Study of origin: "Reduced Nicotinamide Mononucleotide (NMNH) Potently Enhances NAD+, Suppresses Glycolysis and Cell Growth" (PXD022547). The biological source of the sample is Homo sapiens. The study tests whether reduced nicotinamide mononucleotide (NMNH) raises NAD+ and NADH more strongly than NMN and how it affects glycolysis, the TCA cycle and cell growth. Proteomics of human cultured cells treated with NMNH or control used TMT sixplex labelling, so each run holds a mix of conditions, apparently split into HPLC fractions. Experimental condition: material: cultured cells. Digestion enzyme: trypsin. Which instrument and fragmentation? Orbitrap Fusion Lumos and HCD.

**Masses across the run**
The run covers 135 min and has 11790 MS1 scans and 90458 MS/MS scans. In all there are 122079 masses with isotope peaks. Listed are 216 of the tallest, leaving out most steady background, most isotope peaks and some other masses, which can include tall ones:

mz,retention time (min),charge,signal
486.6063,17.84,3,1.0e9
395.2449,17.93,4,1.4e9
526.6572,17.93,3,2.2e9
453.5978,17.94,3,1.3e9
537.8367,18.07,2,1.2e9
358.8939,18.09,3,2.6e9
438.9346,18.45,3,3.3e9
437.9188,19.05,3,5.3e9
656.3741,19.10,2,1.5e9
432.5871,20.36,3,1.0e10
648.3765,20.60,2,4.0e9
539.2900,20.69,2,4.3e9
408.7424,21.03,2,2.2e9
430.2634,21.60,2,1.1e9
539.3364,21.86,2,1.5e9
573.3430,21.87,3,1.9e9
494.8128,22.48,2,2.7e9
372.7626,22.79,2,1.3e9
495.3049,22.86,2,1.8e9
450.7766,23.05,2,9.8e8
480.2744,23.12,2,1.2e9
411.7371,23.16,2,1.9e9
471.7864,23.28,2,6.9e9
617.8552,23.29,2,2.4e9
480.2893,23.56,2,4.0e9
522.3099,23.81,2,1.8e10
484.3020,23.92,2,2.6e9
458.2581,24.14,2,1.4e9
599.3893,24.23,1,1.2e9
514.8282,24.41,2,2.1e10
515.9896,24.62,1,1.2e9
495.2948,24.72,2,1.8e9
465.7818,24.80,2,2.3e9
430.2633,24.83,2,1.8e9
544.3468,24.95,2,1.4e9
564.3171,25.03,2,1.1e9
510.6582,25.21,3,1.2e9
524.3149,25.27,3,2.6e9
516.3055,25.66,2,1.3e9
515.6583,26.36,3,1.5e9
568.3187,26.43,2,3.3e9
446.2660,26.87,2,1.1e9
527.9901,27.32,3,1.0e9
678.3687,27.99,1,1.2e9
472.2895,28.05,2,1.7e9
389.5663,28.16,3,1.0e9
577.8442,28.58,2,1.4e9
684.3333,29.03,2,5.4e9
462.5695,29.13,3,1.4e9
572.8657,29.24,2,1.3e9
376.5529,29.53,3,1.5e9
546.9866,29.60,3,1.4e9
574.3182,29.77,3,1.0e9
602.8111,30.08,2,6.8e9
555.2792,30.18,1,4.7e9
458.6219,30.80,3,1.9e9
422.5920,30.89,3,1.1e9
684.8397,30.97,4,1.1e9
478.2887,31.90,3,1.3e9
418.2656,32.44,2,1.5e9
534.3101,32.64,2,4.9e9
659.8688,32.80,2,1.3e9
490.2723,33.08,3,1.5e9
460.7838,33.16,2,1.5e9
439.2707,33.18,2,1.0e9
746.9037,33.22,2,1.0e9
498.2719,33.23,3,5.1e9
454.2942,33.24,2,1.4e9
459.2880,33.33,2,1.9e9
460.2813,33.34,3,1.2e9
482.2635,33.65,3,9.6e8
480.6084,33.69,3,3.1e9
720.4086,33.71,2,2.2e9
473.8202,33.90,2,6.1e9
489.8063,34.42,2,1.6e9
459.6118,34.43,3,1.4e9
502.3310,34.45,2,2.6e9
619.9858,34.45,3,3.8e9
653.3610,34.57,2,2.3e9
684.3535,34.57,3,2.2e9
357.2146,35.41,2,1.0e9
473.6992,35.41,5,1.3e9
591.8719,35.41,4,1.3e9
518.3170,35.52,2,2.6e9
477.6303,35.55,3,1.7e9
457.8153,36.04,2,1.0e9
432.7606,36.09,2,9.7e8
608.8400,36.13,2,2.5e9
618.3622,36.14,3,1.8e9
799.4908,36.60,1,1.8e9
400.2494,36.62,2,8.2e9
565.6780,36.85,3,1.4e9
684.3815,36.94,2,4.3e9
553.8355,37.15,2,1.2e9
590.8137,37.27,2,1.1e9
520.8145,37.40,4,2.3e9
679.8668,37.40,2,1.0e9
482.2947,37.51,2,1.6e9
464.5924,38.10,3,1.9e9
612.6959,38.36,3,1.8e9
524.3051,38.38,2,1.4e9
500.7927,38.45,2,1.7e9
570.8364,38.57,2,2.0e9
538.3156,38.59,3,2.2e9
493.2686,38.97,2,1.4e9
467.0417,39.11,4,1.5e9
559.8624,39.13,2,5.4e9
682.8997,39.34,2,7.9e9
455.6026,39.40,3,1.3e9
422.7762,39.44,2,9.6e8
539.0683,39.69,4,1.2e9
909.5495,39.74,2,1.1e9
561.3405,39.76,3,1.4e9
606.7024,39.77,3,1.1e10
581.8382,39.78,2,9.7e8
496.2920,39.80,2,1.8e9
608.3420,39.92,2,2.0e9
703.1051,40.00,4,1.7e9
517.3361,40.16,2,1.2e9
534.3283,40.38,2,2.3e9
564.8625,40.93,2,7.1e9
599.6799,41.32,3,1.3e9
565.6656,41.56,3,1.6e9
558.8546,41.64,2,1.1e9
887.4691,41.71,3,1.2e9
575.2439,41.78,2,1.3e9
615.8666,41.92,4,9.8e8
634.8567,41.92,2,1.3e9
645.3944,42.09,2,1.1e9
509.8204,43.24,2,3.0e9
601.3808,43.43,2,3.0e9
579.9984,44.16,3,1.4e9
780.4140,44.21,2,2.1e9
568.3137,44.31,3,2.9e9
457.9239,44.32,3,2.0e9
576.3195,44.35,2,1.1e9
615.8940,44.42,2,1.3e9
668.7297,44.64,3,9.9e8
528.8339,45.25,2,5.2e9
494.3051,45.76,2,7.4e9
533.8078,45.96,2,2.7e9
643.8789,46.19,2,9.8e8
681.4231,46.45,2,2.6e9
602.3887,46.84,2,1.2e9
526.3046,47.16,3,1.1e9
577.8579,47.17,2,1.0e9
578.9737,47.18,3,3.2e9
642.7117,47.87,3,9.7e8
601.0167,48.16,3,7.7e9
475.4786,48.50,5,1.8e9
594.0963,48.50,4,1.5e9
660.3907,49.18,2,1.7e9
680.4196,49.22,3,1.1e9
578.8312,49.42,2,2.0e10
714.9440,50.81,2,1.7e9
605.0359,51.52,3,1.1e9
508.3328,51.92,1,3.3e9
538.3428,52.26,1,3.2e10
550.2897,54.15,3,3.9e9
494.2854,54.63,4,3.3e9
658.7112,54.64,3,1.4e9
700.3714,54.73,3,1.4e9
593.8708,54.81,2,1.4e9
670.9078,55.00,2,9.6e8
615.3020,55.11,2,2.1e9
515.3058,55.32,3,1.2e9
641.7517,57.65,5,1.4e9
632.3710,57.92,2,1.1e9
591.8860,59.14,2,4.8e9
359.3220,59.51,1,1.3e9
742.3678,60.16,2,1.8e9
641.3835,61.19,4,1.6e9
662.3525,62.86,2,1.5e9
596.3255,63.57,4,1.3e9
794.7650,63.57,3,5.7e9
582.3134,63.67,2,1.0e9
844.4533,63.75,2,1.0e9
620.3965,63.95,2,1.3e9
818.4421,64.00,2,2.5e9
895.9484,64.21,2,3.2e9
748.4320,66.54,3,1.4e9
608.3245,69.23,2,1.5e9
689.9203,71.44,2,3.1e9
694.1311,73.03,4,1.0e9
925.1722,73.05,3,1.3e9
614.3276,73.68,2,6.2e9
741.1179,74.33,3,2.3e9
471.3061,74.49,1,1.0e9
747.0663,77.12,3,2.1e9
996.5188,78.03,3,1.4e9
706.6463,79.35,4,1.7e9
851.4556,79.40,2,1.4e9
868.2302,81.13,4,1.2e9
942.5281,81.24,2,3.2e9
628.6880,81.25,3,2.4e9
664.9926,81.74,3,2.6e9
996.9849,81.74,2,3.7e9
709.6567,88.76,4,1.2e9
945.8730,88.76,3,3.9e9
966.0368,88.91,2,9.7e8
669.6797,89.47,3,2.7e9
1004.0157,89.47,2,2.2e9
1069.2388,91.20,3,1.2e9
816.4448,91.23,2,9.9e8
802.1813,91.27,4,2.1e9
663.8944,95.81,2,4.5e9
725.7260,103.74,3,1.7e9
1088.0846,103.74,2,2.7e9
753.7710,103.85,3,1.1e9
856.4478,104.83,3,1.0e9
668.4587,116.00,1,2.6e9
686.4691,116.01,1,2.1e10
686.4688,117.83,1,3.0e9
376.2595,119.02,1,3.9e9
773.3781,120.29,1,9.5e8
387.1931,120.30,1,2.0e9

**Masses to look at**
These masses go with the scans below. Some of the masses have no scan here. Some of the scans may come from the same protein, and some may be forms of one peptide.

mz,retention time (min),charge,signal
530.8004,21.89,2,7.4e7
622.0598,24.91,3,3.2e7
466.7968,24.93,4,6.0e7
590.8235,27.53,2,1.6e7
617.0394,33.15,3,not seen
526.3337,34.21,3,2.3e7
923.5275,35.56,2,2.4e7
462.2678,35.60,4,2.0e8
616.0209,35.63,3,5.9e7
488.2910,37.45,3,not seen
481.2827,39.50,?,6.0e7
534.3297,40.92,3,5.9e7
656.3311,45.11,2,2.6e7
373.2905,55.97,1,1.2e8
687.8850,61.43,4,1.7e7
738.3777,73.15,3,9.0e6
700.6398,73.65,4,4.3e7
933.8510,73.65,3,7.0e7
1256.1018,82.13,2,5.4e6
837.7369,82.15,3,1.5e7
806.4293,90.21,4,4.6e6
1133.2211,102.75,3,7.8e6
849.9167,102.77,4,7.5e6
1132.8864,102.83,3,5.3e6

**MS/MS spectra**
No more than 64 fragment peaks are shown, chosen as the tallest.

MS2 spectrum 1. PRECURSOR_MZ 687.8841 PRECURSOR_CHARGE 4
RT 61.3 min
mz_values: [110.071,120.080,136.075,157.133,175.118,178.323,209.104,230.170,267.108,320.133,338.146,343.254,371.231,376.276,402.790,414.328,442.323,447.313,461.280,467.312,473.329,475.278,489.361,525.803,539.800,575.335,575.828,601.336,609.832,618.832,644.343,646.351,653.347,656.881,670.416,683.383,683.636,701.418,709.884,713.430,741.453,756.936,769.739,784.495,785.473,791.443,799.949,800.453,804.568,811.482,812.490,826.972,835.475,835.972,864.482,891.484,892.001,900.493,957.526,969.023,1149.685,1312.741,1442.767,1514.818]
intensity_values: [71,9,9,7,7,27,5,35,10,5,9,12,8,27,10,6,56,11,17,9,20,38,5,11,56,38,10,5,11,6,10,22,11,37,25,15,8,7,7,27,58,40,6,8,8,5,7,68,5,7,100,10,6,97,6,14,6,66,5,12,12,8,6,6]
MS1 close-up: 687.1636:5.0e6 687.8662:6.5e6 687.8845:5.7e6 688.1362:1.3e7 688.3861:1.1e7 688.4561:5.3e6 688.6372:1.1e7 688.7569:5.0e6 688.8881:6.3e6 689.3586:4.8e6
Best candidate: [TMT6plex]-LVPMAAHEASSLYSEEK[TMT6plex]AK[TMT6plex] (prob. 99%)
From: Tyrosine-protein phosphatase non-receptor type 23 (PTPN23, Q9H3S7)
Annotated peaks: 110.071 immonium H | 136.075 immonium Y | 209.104 internal-AH | 230.170 cleaved tag | 267.108 internal-HE | 320.133 internal-AHE-H2O | 338.146 internal-AHE | 343.254 b1 | 376.276 y1 | 402.790 y3^2 | 414.328 a2 | 442.323 b2 | 447.313 y2 | 467.312 y4^2 | 475.278 b7^2 | 539.800 b8^2 | 609.832 b10-H2O^2 | 618.832 b10^2 | 646.351 y13^3 | 653.347 b11-H2O^2 | 656.881 y7^2 | 670.416 b4 | 683.383 prec-H2O^4 | 683.636 prec-H2O^4 M+1 | 709.884 b12-H2O^2 | 741.453 b5 | 756.936 y9^2 | 769.739 y17^3 | 784.495 a6 | 791.443 y10-H2O^2 | 800.453 y10^2 | 804.568 y3 | 812.490 b6 | 826.972 y11-H2O^2 | 835.972 y11^2 | 891.484 y12-H2O^2 | 900.493 y12^2 | 969.023 y13^2 | 1149.685 y6 | 1312.741 y7

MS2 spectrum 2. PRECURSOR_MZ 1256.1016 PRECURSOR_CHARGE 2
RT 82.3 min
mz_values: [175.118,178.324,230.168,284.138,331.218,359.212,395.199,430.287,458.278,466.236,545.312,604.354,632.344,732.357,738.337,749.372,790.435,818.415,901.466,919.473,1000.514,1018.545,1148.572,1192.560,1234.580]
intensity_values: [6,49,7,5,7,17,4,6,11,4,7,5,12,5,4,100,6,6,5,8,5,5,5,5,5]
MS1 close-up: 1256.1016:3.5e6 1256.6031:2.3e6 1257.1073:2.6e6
Best candidate: [TMT6plex]-EVSSWTVEGDINTDPWAGYR (prob. 99%)
From: Methionine aminopeptidase 1 (METAP1, P53582)
Annotated peaks: 175.118 y1 | 230.168 cleaved tag | 284.138 internal-PW | 331.218 a1 | 359.212 b1 | 395.199 y3 | 430.287 a2 | 458.278 b2 | 466.236 y4 | 545.312 b3 | 632.344 b4 | 732.357 y6-NH3 | 738.337 y13-H2O^2 | 749.372 y6 | 818.415 b5 | 901.466 b6-H2O | 919.473 b6 | 1000.514 b7-H2O | 1018.545 b7 | 1192.560 y10

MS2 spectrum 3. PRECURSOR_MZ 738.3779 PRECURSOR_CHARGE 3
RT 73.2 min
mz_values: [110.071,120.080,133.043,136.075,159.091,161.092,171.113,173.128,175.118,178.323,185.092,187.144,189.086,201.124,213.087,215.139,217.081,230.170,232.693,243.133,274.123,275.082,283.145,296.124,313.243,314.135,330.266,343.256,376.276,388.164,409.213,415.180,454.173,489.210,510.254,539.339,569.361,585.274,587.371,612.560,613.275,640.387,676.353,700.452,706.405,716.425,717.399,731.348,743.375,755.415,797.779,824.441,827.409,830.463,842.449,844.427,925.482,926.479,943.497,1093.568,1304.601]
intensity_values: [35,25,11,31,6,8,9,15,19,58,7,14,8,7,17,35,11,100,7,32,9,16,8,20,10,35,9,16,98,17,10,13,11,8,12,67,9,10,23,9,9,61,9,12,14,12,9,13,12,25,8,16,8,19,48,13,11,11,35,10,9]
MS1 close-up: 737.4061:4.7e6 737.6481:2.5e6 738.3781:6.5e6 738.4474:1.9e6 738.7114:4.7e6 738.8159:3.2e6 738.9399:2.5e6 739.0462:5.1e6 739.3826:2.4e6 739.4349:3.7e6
Best candidate: LEIC[Carbamidomethyl]NLTPDTLTSDTYK[TMT6plex] (prob. 99%)
From: Calpain-2 catalytic subunit (CAPN2, P17655)
Annotated peaks: 133.043 immonium C(cam) | 136.075 immonium Y | 161.092 internal-TS-CO | 185.092 internal-PD-CO | 189.086 internal-TS | 213.087 internal-PD | 215.139 a2 | 217.081 internal-DT | 230.170 cleaved tag | 243.133 b2 | 274.123 internal-IC[Carbamidomethyl] | 275.082 internal-C[Carbamidomethyl]N | 296.124 internal-TPD-H2O | 314.135 internal-TPD | 376.276 y1 | 388.164 internal-IC[Carbamidomethyl]N | 415.180 internal-TPDT | 489.210 internal-C[Carbamidomethyl]NLT | 539.339 y2 | 640.387 y3 | 676.353 y10-H2O^2 | 743.375 b6 | 755.415 y4 | 824.441 y5-H2O | 842.449 y5 | 844.427 b7 | 925.482 y6-H2O | 926.479 y6-NH3 | 943.497 y6

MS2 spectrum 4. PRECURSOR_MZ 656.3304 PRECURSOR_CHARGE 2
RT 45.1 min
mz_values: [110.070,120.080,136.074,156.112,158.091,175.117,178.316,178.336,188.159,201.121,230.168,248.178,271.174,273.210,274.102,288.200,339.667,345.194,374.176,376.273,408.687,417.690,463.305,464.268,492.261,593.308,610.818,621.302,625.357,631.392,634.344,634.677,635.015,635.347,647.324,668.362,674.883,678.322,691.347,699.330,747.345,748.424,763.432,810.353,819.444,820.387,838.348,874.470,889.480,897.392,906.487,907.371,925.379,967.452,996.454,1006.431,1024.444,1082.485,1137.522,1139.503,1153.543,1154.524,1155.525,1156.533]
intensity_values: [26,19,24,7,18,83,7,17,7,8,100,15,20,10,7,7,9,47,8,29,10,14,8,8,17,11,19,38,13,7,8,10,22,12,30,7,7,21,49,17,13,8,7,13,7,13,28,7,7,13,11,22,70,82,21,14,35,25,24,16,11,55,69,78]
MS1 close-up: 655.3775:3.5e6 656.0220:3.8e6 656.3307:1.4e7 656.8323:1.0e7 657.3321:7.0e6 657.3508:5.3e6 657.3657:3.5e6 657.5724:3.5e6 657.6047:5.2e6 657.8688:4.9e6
Best candidate: [TMT6plex]-DFEGC[Carbamidomethyl]SVLR (prob. 99%)
From: Tyrosine-protein phosphatase non-receptor type 23 (PTPN23, Q9H3S7)
Annotated peaks: 120.080 immonium F | 158.091 y1-NH3 | 175.117 y1 | 230.168 cleaved tag | 271.174 y2-NH3 | 288.200 y2 | 345.194 b1 | 464.268 a2 | 492.261 b2 | 593.308 a3 | 621.302 b3 | 647.324 prec-H2O^2 | 678.322 b4 | 691.347 y6 | 810.353 a5 | 820.387 y7 | 838.348 b5 | 897.392 a6 | 907.371 b6-H2O | 925.379 b6 | 967.452 y8 | 996.454 a7 | 1006.431 b7-H2O | 1024.444 b7 | 1137.522 b8

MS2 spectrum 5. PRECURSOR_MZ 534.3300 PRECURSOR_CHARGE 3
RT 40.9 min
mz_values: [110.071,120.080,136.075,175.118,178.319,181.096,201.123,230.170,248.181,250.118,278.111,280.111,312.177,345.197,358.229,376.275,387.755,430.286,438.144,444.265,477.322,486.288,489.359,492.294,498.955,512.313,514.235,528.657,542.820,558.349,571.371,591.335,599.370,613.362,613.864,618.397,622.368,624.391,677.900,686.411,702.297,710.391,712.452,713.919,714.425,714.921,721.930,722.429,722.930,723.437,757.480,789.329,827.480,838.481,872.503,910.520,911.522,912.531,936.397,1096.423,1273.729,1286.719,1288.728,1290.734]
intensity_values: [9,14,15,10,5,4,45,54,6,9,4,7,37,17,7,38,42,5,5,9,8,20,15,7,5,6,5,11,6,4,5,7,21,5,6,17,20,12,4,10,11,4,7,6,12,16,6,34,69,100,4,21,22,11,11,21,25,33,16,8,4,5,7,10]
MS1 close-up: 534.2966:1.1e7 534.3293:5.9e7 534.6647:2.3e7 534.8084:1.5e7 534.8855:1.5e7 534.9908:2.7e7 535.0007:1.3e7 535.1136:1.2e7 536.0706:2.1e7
Best candidate: [TMT6plex]-QQLLDRELK[TMT6plex] (prob. 99%)
From: Tyrosine-protein phosphatase non-receptor type 23 (PTPN23, Q9H3S7)
Annotated peaks: 230.170 cleaved tag | 358.229 b1 | 376.275 y1 | 387.755 y4^2 | 486.288 b2 | 489.359 y2 | 492.294 b6^2 | 528.657 prec-NH3^3 | 558.349 y7^2 | 571.371 a3 | 599.370 b3 | 613.362 b8^2 | 613.864 y8-NH3^2 | 618.397 y3 | 712.452 b4 | 757.480 y4-NH3 | 827.480 b5 | 872.503 y5-NH3

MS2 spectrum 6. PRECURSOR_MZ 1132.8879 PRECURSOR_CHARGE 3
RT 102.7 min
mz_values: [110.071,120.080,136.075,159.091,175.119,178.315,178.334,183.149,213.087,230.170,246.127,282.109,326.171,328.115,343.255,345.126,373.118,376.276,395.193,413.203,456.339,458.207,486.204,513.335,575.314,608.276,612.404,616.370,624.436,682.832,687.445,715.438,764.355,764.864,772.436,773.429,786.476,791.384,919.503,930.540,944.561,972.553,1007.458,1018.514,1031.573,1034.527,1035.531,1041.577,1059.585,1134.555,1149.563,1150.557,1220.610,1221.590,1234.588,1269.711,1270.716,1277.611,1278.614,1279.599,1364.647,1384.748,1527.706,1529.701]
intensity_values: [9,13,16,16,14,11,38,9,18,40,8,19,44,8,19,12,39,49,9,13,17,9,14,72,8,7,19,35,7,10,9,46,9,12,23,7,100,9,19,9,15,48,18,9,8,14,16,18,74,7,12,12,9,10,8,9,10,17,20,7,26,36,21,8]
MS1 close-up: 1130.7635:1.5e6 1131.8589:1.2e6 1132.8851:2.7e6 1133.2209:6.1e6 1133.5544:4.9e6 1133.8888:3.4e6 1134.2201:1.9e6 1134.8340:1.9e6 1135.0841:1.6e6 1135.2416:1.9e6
Best candidate: [TMT6plex]-LLC[Carbamidomethyl]VAWSPLDPDC[Carbamidomethyl]IYSGADDFC[Carbamidomethyl]VHK[TMT6plex] (prob. 99%)
From: Gem-associated protein 5 (GEMIN5, Q8TEQ6)
Annotated peaks: 110.071 immonium H | 120.080 immonium F | 136.075 immonium Y | 159.091 immonium W | 213.087 internal-DP | 230.170 cleaved tag | 326.171 internal-PLD | 328.115 internal-DPD | 343.255 b1 | 373.118 internal-PDC[Carbamidomethyl] | 376.276 y1 | 413.203 internal-SPLD | 456.339 b2 | 486.204 internal-PDC[Carbamidomethyl]I | 513.335 y2 | 612.404 y3 | 616.370 b3 | 682.832 y10^2 | 687.445 a4 | 715.438 b4 | 764.355 y11^2 | 764.864 y11^2 M+1 | 772.436 y4 | 786.476 b5 | 919.503 y5 | 944.561 a6 | 972.553 b6 | 1034.527 y6 | 1035.531 y6 M+1 | 1041.577 b7-H2O | 1059.585 b7 | 1149.563 y7 | 1150.557 y7 M+1 | 1277.611 y9 | 1278.614 y9 M+1 | 1364.647 y10 | 1384.748 b10 | 1527.706 y11

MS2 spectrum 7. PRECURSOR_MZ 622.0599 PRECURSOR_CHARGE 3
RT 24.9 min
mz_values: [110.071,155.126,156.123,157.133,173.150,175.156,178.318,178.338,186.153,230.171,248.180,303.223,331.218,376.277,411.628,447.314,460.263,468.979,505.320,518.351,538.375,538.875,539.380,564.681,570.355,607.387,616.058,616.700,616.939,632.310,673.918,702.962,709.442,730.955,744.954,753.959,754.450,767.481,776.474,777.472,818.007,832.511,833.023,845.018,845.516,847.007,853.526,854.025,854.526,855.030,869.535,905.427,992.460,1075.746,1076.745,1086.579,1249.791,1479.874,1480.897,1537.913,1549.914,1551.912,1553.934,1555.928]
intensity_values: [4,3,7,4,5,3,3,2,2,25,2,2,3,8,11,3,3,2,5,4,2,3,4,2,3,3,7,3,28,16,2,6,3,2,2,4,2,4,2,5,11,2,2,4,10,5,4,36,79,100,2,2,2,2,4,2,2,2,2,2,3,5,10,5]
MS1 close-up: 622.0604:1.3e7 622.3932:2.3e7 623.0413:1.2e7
Best candidate: [TMT6plex]-TEGDK[TMT6plex]K[TMT6plex]AAK[TMT6plex] (prob. 99%)
From: Eukaryotic translation initiation factor 2 subunit 3 (EIF2S3, P41091) (or a close relative)
Annotated peaks: 230.171 cleaved tag | 303.223 a1 | 331.218 b1 | 376.277 y1 | 447.314 y2 | 460.263 b2 | 468.979 y7^3 | 518.351 y3 | 616.058 prec-H2O^3 | 616.939 y5^2 | 632.310 b4 | 673.918 b6^2 | 702.962 y7^2 | 709.442 b7^2 | 744.954 b8^2 | 767.481 y8^2

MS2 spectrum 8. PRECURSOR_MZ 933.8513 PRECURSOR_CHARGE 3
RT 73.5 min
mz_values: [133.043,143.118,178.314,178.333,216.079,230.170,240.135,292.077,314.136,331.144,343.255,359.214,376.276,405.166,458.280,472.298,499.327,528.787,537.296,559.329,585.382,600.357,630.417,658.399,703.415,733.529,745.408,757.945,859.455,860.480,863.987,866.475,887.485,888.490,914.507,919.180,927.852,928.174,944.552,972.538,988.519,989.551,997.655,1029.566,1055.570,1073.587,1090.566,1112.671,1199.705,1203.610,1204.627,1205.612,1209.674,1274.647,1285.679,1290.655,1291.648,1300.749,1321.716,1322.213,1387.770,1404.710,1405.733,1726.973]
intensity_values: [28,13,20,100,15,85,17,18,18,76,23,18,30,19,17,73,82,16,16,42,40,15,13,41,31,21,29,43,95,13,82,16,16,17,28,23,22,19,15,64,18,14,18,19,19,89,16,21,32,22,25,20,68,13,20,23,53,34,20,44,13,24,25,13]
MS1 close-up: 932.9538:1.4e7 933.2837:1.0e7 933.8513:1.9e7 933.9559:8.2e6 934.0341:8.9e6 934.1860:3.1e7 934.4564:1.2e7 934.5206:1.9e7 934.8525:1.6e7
Best candidate: [TMT6plex]-LEIC[Carbamidomethyl]NLTPDTLTSDTYK[TMT6plex]K[TMT6plex] (prob. 99%)
From: Calpain-2 catalytic subunit (CAPN2, P17655)
Annotated peaks: 133.043 immonium C(cam) | 230.170 cleaved tag | 314.136 internal-TPD | 343.255 b1 | 376.276 y1 | 472.298 b2 | 499.327 y4^2 | 585.382 b3 | 600.357 y6^2 | 733.529 y2 | 745.408 b4 | 757.945 y9^2 | 859.455 b5 | 863.987 y11^2 | 914.507 y12^2 | 927.852 prec-H2O^3 | 928.174 prec-NH3^3 | 972.538 b6 | 997.655 y4 | 1055.570 b7-H2O | 1073.587 b7 | 1112.671 y5 | 1199.705 y6 | 1300.749 y7 | 1726.973 y11

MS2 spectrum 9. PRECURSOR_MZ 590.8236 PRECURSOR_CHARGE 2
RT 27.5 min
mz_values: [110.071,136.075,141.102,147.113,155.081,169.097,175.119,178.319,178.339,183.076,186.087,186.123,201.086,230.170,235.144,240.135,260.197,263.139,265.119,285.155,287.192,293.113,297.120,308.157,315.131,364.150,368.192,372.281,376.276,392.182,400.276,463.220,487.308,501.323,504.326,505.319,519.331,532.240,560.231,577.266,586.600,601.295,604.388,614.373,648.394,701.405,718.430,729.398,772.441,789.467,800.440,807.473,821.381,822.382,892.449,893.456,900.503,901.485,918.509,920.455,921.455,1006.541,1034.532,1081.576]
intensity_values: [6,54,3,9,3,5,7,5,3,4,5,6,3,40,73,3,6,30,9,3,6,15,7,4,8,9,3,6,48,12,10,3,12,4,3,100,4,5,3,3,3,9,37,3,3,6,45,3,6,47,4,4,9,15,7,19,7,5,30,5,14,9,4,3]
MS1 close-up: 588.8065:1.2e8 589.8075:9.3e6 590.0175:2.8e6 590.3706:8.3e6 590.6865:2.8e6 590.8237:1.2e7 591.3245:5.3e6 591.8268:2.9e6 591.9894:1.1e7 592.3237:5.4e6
Best candidate: VYEANVEK[TMT6plex] (prob. 99%)
From: Arf-GAP with coiled-coil, ANK repeat and PH domain-containing protein 2 (ACAP2, Q15057)
Annotated peaks: 136.075 immonium Y | 183.076 internal-EA-H2O | 186.087 internal-AN | 201.086 internal-EA | 230.170 cleaved tag | 235.144 a2 | 263.139 b2 | 265.119 internal-YE-CO | 285.155 internal-ANV | 293.113 internal-YE | 297.120 internal-EAN-H2O | 315.131 internal-EAN | 364.150 internal-YEA | 376.276 y1 | 392.182 b3 | 463.220 b4 | 487.308 y2-H2O | 505.319 y2 | 560.231 b5-NH3 | 577.266 b5 | 604.388 y3 | 701.405 y4-NH3 | 718.430 y4 | 772.441 y5-NH3 | 789.467 y5 | 900.503 y6-H2O | 901.485 y6-NH3 | 918.509 y6 | 1081.576 y7

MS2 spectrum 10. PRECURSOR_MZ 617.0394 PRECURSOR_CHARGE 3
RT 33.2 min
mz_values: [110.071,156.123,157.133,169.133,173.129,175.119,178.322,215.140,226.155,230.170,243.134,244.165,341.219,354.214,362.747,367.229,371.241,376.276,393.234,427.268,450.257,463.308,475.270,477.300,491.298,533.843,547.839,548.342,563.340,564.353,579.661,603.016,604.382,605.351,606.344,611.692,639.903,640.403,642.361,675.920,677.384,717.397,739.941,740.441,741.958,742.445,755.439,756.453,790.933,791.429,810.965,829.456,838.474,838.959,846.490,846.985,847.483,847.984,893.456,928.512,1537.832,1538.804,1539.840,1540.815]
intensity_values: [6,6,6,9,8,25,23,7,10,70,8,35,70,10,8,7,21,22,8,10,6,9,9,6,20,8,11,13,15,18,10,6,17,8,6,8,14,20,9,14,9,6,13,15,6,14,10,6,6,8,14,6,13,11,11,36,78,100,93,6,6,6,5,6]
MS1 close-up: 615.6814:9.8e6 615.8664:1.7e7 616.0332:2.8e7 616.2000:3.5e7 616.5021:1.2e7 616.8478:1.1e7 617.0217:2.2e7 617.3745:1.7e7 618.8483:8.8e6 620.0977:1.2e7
Best candidate: [TMT6plex]-HK[TMT6plex]EQLLAAEPVR (prob. 99%)
From: UBX domain-containing protein 6 (UBXN6, Q9BZV1)
Annotated peaks: 110.071 immonium H | 175.119 y1 | 230.170 cleaved tag | 354.214 y3-NH3 | 362.747 b2^2 | 367.229 b1 | 371.241 y3 | 427.268 b3^2 | 491.298 b4^2 | 547.839 b5^2 | 548.342 b5^2 M+1 | 604.382 b6^2 | 639.903 b7^2 | 640.403 b7^2 M+1 | 642.361 y6 | 739.941 b9^2 | 740.441 b9^2 M+1 | 755.439 y7

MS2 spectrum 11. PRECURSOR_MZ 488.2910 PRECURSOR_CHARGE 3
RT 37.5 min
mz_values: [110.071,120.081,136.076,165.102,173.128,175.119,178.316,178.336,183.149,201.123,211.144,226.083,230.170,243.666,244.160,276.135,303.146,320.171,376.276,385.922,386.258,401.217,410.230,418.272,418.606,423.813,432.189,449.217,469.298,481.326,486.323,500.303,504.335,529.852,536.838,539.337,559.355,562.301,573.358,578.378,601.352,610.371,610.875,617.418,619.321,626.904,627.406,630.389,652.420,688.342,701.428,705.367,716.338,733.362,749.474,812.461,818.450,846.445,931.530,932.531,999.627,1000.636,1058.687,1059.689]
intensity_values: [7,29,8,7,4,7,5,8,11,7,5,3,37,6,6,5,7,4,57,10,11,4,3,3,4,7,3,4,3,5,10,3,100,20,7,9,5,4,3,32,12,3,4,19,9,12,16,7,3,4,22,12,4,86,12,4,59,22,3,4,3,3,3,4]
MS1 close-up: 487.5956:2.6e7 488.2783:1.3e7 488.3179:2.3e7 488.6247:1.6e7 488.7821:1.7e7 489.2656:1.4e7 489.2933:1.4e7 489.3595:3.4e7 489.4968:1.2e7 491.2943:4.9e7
Best candidate: YRELGNIIQK[TMT6plex] (prob. 99%)
From: Methionine aminopeptidase 1 (METAP1, P53582)
Annotated peaks: 136.076 immonium Y | 230.170 cleaved tag | 244.160 y2-NH3^2 | 303.146 b2-NH3 | 320.171 b2 | 376.276 y1 | 432.189 b3-NH3 | 449.217 b3 | 486.323 y2-H2O | 504.335 y2 | 562.301 b4 | 617.418 y3 | 619.321 b5 | 705.367 a6 | 716.338 b6-NH3 | 733.362 b6 | 818.450 a7 | 846.445 b7

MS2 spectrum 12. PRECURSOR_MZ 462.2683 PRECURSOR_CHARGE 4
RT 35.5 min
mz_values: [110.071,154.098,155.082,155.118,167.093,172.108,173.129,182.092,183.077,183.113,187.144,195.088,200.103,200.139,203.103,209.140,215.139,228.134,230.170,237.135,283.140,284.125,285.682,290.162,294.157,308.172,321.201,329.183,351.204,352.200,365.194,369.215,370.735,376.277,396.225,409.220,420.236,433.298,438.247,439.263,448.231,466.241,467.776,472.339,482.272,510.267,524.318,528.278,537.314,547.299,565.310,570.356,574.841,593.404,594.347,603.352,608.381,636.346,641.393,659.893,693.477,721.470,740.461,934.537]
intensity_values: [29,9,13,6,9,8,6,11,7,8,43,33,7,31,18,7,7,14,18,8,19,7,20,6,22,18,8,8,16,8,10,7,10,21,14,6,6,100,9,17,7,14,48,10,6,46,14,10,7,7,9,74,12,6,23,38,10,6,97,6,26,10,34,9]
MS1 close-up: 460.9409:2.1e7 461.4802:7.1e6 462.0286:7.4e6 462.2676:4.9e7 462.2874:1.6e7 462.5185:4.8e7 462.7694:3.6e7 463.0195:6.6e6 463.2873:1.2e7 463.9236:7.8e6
Best candidate: QATINIGTIGHVAHGK[TMT6plex] (prob. 99%)
From: Eukaryotic translation initiation factor 2 subunit 3 (EIF2S3, P41091) (or a close relative)
Annotated peaks: 110.071 immonium H | 167.093 internal-GH-CO | 172.108 a2 | 182.092 b2-H2O | 183.077 b2-NH3 | 187.144 internal-TI-CO | 195.088 internal-GH | 200.103 b2 | 200.139 internal-IN-CO | 209.140 internal-HV-CO | 215.139 internal-TI | 228.134 internal-IN | 230.170 cleaved tag | 237.135 internal-HV | 283.140 b3-H2O | 284.125 b3-NH3 | 285.682 y3^2 | 294.157 internal-GHV | 308.172 internal-IGH | 321.201 y4^2 | 329.183 internal-TIN | 365.194 internal-GHVA | 370.735 y5^2 | 376.277 y1 | 396.225 b4-H2O | 409.220 internal-TIGH | 433.298 y2 | 439.263 y6^2 | 467.776 y7^2 | 510.267 b5-H2O | 524.318 y8^2 | 528.278 b5 | 570.356 y3 | 574.841 y9^2 | 594.347 y10-H2O^2 | 603.352 y10^2 | 641.393 y4 | 659.893 y11^2 | 740.461 y5 | 934.537 y7

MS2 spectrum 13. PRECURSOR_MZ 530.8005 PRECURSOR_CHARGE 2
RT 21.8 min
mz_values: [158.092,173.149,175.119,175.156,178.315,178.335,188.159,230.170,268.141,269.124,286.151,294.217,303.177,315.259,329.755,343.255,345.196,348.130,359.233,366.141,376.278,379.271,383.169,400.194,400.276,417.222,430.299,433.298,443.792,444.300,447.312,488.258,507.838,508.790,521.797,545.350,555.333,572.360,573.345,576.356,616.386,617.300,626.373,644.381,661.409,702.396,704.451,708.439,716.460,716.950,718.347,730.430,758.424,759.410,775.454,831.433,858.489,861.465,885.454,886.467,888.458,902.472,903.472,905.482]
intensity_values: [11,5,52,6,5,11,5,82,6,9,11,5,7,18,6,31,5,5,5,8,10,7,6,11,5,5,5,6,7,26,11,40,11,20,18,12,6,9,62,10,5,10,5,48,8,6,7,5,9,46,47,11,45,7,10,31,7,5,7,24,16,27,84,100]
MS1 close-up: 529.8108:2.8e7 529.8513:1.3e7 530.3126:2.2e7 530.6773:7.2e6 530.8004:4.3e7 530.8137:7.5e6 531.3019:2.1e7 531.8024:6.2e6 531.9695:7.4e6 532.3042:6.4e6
Best candidate: [TMT6plex]-LTEANQR (prob. 99%)
From: Gem-associated protein 5 (GEMIN5, Q8TEQ6)
Annotated peaks: 158.092 y1-NH3 | 175.119 y1 | 230.170 cleaved tag | 286.151 y2-NH3 | 303.177 y2 | 315.259 a1 | 343.255 b1 | 400.194 y3-NH3 | 417.222 y3 | 444.300 b2 | 488.258 y4 | 521.797 prec-H2O^2 | 545.350 a3 | 555.333 b3-H2O | 573.345 b3 | 616.386 a4 | 617.300 y5 | 626.373 b4-H2O | 644.381 b4 | 718.347 y6 | 730.430 a5 | 758.424 b5

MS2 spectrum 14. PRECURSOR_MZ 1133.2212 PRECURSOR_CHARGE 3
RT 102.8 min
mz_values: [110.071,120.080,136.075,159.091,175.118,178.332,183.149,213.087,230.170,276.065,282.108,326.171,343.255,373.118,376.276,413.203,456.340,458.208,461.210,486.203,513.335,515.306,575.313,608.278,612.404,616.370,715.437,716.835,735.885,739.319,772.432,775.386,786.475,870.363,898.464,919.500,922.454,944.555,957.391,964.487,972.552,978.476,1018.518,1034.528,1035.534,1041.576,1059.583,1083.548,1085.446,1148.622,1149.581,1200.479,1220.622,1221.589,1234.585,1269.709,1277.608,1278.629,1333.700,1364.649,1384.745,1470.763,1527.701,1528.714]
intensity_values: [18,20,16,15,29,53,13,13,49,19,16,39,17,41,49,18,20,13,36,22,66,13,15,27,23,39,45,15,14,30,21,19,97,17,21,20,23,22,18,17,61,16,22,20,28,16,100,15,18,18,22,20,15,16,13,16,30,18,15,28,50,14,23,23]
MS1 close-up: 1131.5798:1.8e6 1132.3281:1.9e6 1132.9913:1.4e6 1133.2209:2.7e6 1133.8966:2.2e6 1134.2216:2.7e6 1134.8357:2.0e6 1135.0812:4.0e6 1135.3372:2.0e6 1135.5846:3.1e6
Best candidate: [TMT6plex]-LLC[Carbamidomethyl]VAWSPLDPDC[Carbamidomethyl]IYSGADDFC[Carbamidomethyl]VHK[TMT6plex] via the M+1 peak (prob. 99%)
From: Gem-associated protein 5 (GEMIN5, Q8TEQ6)
Annotated peaks: 110.071 immonium H | 120.080 immonium F | 136.075 immonium Y | 159.091 immonium W | 213.087 internal-DP | 230.170 cleaved tag | 276.065 internal-DC[Carbamidomethyl] | 326.171 internal-PLD | 343.255 b1 | 373.118 internal-PDC[Carbamidomethyl] | 376.276 y1 | 413.203 internal-SPLD | 456.340 b2 | 486.203 internal-PDC[Carbamidomethyl]I | 513.335 y2 | 612.404 y3 | 616.370 b3 | 715.437 b4 | 772.432 y4 | 786.475 b5 | 919.500 y5 | 944.555 a6 | 972.552 b6 | 1034.528 y6 | 1035.534 y6 M+1 | 1041.576 b7-H2O | 1059.583 b7 | 1269.709 b9 | 1277.608 y9 | 1364.649 y10 | 1384.745 b10 | 1527.701 y11 | 1528.714 y11 M+1

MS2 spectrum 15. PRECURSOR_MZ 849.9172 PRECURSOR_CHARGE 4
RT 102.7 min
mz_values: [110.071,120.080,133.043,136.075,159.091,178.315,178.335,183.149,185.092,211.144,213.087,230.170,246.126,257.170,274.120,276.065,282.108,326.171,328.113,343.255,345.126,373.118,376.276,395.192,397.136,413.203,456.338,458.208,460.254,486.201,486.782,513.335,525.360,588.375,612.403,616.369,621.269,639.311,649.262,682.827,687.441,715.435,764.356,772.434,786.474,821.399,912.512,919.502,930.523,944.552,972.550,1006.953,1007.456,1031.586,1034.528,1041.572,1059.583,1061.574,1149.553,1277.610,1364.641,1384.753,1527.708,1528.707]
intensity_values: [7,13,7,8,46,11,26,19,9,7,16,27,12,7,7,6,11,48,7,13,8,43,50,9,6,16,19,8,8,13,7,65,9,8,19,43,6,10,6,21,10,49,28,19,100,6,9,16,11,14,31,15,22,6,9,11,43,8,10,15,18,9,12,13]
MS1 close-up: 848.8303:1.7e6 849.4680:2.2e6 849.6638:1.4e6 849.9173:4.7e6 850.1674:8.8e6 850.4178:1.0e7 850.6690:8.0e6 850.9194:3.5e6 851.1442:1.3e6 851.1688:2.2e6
The same neutral mass as scan 6, in a different charge state and at about the same time. Recurring here: scan 6's y5, y6, y7, y9, y10, y10^2, y11 and y11^2.
Best candidate: [TMT6plex]-LLC[Carbamidomethyl]VAWSPLDPDC[Carbamidomethyl]IYSGADDFC[Carbamidomethyl]VHK[TMT6plex] (prob. 99%)
From: Gem-associated protein 5 (GEMIN5, Q8TEQ6)
Annotated peaks: 110.071 immonium H | 120.080 immonium F | 133.043 immonium C(cam) | 136.075 immonium Y | 159.091 immonium W | 183.149 internal-PL-CO | 185.092 internal-SP | 211.144 internal-PL | 213.087 internal-DP | 230.170 cleaved tag | 246.126 internal-LC[Carbamidomethyl]-CO | 257.170 y2^2 | 274.120 internal-LC[Carbamidomethyl] | 276.065 internal-DC[Carbamidomethyl] | 326.171 internal-PLD | 328.113 internal-DPD | 343.255 b1 | 373.118 internal-PDC[Carbamidomethyl] | 376.276 y1 | 413.203 internal-SPLD | 456.338 b2 | 460.254 y5^2 | 486.201 internal-PDC[Carbamidomethyl]I | 513.335 y2 | 588.375 a3 | 612.403 y3 | 616.369 b3 | 639.311 y9^2 | 649.262 internal-PDC[Carbamidomethyl]IY | 682.827 y10^2 | 687.441 a4 | 715.435 b4 | 764.356 y11^2 | 772.434 y4 | 786.474 b5 | 919.502 y5 | 944.552 a6 | 972.550 b6 | 1006.953 y15^2 | 1007.456 y15^2 M+1 | 1031.586 a7 | 1034.528 y6 | 1041.572 b7-H2O | 1059.583 b7 | 1149.553 y7 | 1277.610 y9 | 1364.641 y10 | 1384.753 b10 | 1527.708 y11 | 1528.707 y11 M+1

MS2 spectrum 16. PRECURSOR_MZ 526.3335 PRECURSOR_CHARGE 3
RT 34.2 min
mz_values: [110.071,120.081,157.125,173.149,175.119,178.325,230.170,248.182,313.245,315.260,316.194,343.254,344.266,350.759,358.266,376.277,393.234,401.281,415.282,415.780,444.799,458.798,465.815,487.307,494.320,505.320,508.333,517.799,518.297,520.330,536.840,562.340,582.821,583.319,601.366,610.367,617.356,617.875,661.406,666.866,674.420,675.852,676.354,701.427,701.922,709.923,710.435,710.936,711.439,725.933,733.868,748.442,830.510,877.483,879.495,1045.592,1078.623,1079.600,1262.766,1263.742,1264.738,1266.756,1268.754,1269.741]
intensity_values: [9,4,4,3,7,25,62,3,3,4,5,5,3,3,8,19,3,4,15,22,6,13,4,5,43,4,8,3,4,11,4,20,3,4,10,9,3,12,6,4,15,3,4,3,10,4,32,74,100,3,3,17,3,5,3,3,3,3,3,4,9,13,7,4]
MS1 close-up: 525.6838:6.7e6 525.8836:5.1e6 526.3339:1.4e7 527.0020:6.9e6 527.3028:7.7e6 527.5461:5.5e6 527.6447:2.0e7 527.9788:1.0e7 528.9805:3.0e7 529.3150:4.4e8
Best candidate: [TMT6plex]-LK[TMT6plex]ESVGEK[TMT6plex] (prob. 99%)
From: UBX domain-containing protein 6 (UBXN6, Q9BZV1)
Annotated peaks: 230.170 cleaved tag | 315.260 a1 | 343.254 b1 | 350.759 b2^2 | 358.266 y1-H2O | 376.277 y1 | 415.282 b3^2 | 458.798 b4^2 | 487.307 y2-H2O | 505.320 y2 | 508.333 b5^2 | 520.330 prec-H2O^3 | 536.840 b6^2 | 562.340 y3 | 601.366 b7^2 | 617.875 y7^2 | 661.406 y4 | 748.442 y5 | 877.483 y6

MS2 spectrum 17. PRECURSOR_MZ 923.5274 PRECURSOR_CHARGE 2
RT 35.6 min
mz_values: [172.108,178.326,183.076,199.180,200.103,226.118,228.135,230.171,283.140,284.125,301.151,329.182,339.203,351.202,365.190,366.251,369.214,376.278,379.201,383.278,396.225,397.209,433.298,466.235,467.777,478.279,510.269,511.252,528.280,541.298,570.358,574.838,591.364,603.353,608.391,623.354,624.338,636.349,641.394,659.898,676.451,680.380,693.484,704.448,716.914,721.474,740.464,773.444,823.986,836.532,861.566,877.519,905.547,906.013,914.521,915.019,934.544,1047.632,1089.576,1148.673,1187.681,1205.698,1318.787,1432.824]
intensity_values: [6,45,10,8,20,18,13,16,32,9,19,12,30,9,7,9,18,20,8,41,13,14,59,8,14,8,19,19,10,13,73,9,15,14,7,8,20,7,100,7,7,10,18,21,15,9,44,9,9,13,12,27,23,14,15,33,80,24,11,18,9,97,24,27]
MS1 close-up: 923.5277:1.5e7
Same neutral mass as scan 12, in a different charge state and at about the same time. The peaks in common include that scan's y2, y3, y4, y5, y7, y9^2, y10^2 and y11^2.
Best candidate: QATINIGTIGHVAHGK[TMT6plex] (prob. 99%)
From: Eukaryotic translation initiation factor 2 subunit 3 (EIF2S3, P41091) (or a close relative)
Annotated peaks: 172.108 a2 | 183.076 b2-NH3 | 200.103 b2 | 228.135 internal-IN | 230.171 cleaved tag | 283.140 b3-H2O | 284.125 b3-NH3 | 301.151 b3 | 329.182 internal-TIN | 376.278 y1 | 396.225 b4-H2O | 397.209 b4-NH3 | 433.298 y2 | 510.269 b5-H2O | 511.252 b5-NH3 | 528.280 b5 | 570.358 y3 | 574.838 y9^2 | 603.353 y10^2 | 623.354 b6-H2O | 624.338 b6-NH3 | 641.394 y4 | 659.898 y11^2 | 680.380 b7-H2O | 716.914 y12^2 | 740.464 y5 | 773.444 y13^2 | 823.986 y14^2 | 877.519 y6 | 914.521 prec-H2O^2 | 915.019 prec-NH3^2 | 934.544 y7 | 1047.632 y8 | 1089.576 b11-NH3 | 1148.673 y9 | 1187.681 y10-H2O | 1205.698 y10 | 1318.787 y11 | 1432.824 y12

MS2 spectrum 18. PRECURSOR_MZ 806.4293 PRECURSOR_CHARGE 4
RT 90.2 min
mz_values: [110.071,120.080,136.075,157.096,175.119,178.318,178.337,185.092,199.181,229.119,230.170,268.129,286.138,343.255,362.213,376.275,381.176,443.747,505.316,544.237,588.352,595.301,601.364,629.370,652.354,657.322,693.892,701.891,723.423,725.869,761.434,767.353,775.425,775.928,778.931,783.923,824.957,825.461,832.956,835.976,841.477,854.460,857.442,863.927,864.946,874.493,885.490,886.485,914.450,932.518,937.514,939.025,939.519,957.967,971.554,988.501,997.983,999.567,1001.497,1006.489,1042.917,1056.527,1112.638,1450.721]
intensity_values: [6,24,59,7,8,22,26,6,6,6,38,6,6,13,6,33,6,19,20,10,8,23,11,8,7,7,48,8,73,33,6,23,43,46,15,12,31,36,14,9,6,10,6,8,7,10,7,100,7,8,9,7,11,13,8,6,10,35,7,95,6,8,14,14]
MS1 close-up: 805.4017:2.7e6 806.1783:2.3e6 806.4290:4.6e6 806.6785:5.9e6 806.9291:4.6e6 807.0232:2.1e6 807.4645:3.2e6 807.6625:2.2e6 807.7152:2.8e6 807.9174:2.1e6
Best candidate: [TMT6plex]-LPPGEYILVPSTFEPNK[TMT6plex]DGDFC[Carbamidomethyl]IR (prob. 99%)
From: Calpain-2 catalytic subunit (CAPN2, P17655)
Annotated peaks: 120.080 immonium F | 136.075 immonium Y | 157.096 internal-PS-CO | 175.119 y1 | 185.092 internal-PS | 230.170 cleaved tag | 268.129 internal-PST-H2O | 286.138 internal-PST | 343.255 b1 | 381.176 internal-PPGE | 544.237 internal-PPGEY | 595.301 y4 | 657.322 internal-PPGEYI | 723.423 b5 | 725.869 y10^2 | 767.353 y6 | 863.927 y12^2 | 886.485 b6 | 914.450 y13^2 | 957.967 y14^2 | 997.983 y15-NH3^2 | 999.567 b7 | 1006.489 y15^2 | 1112.638 b8 | 1450.721 y10

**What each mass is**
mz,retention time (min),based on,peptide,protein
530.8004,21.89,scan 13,[TMT6plex]-LTEANQR,GEMIN5
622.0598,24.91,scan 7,[TMT6plex]-TEGDK[TMT6plex]K[TMT6plex]AAK[TMT6plex],EIF2S3 (or a close relative)
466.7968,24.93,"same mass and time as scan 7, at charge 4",[TMT6plex]-TEGDK[TMT6plex]K[TMT6plex]AAK[TMT6plex],EIF2S3 (or a close relative)
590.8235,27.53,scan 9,VYEANVEK[TMT6plex],ACAP2
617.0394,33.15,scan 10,[TMT6plex]-HK[TMT6plex]EQLLAAEPVR,UBXN6
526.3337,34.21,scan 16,[TMT6plex]-LK[TMT6plex]ESVGEK[TMT6plex],UBXN6
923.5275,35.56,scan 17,QATINIGTIGHVAHGK[TMT6plex],EIF2S3 (or a close relative)
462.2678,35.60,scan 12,QATINIGTIGHVAHGK[TMT6plex],EIF2S3 (or a close relative)
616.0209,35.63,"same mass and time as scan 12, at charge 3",QATINIGTIGHVAHGK[TMT6plex],EIF2S3 (or a close relative)
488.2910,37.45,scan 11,YRELGNIIQK[TMT6plex],METAP1
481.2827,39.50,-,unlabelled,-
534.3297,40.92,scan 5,[TMT6plex]-QQLLDRELK[TMT6plex],PTPN23
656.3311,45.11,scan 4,[TMT6plex]-DFEGC[Carbamidomethyl]SVLR,PTPN23
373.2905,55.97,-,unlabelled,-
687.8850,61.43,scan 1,[TMT6plex]-LVPMAAHEASSLYSEEK[TMT6plex]AK[TMT6plex],PTPN23
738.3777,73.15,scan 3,LEIC[Carbamidomethyl]NLTPDTLTSDTYK[TMT6plex],CAPN2
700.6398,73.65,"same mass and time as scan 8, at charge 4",[TMT6plex]-LEIC[Carbamidomethyl]NLTPDTLTSDTYK[TMT6plex]K[TMT6plex],CAPN2
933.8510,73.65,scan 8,[TMT6plex]-LEIC[Carbamidomethyl]NLTPDTLTSDTYK[TMT6plex]K[TMT6plex],CAPN2
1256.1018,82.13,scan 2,[TMT6plex]-EVSSWTVEGDINTDPWAGYR,METAP1
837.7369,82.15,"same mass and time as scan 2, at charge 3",[TMT6plex]-EVSSWTVEGDINTDPWAGYR,METAP1
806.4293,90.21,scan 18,[TMT6plex]-LPPGEYILVPSTFEPNK[TMT6plex]DGDFC[Carbamidomethyl]IR,CAPN2
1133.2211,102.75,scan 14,[TMT6plex]-LLC[Carbamidomethyl]VAWSPLDPDC[Carbamidomethyl]IYSGADDFC[Carbamidomethyl]VHK[TMT6plex] via the M+1 peak,GEMIN5
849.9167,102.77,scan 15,[TMT6plex]-LLC[Carbamidomethyl]VAWSPLDPDC[Carbamidomethyl]IYSGADDFC[Carbamidomethyl]VHK[TMT6plex],GEMIN5
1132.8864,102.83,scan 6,[TMT6plex]-LLC[Carbamidomethyl]VAWSPLDPDC[Carbamidomethyl]IYSGADDFC[Carbamidomethyl]VHK[TMT6plex],GEMIN5

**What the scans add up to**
- Scans 1, 4 and 5: 3 peptides of Tyrosine-protein phosphatase non-receptor type 23 (PTPN23, Q9H3S7). These scans cover residues 61-69, 360-378 and 705-713 of its 1636 residues.
- Scans 2 and 11: 2 peptides of Methionine aminopeptidase 1 (METAP1, P53582). These scans cover residues 63-82 and 269-278 of its 386 residues.
- Scans 3, 8 and 18: 3 peptides of Calpain-2 catalytic subunit (CAPN2, P17655). These scans cover residues 338-355 and 477-500 of its 700 residues.
- Scans 6, 13, 14 and 15: 2 peptides of Gem-associated protein 5 (GEMIN5, Q8TEQ6). These scans cover residues 685-709 and 1438-1444 of its 1508 residues.
- Scans 7, 12 and 17: 2 peptides of Eukaryotic translation initiation factor 2 subunit 3 (EIF2S3, P41091). These scans cover residues 39-54 and 386-394 of its 472 residues. Each could also come from a close relative.
- Scans 10 and 16: 2 peptides of UBX domain-containing protein 6 (UBXN6, Q9BZV1). These scans cover residues 23-30 and 256-267 of its 441 residues.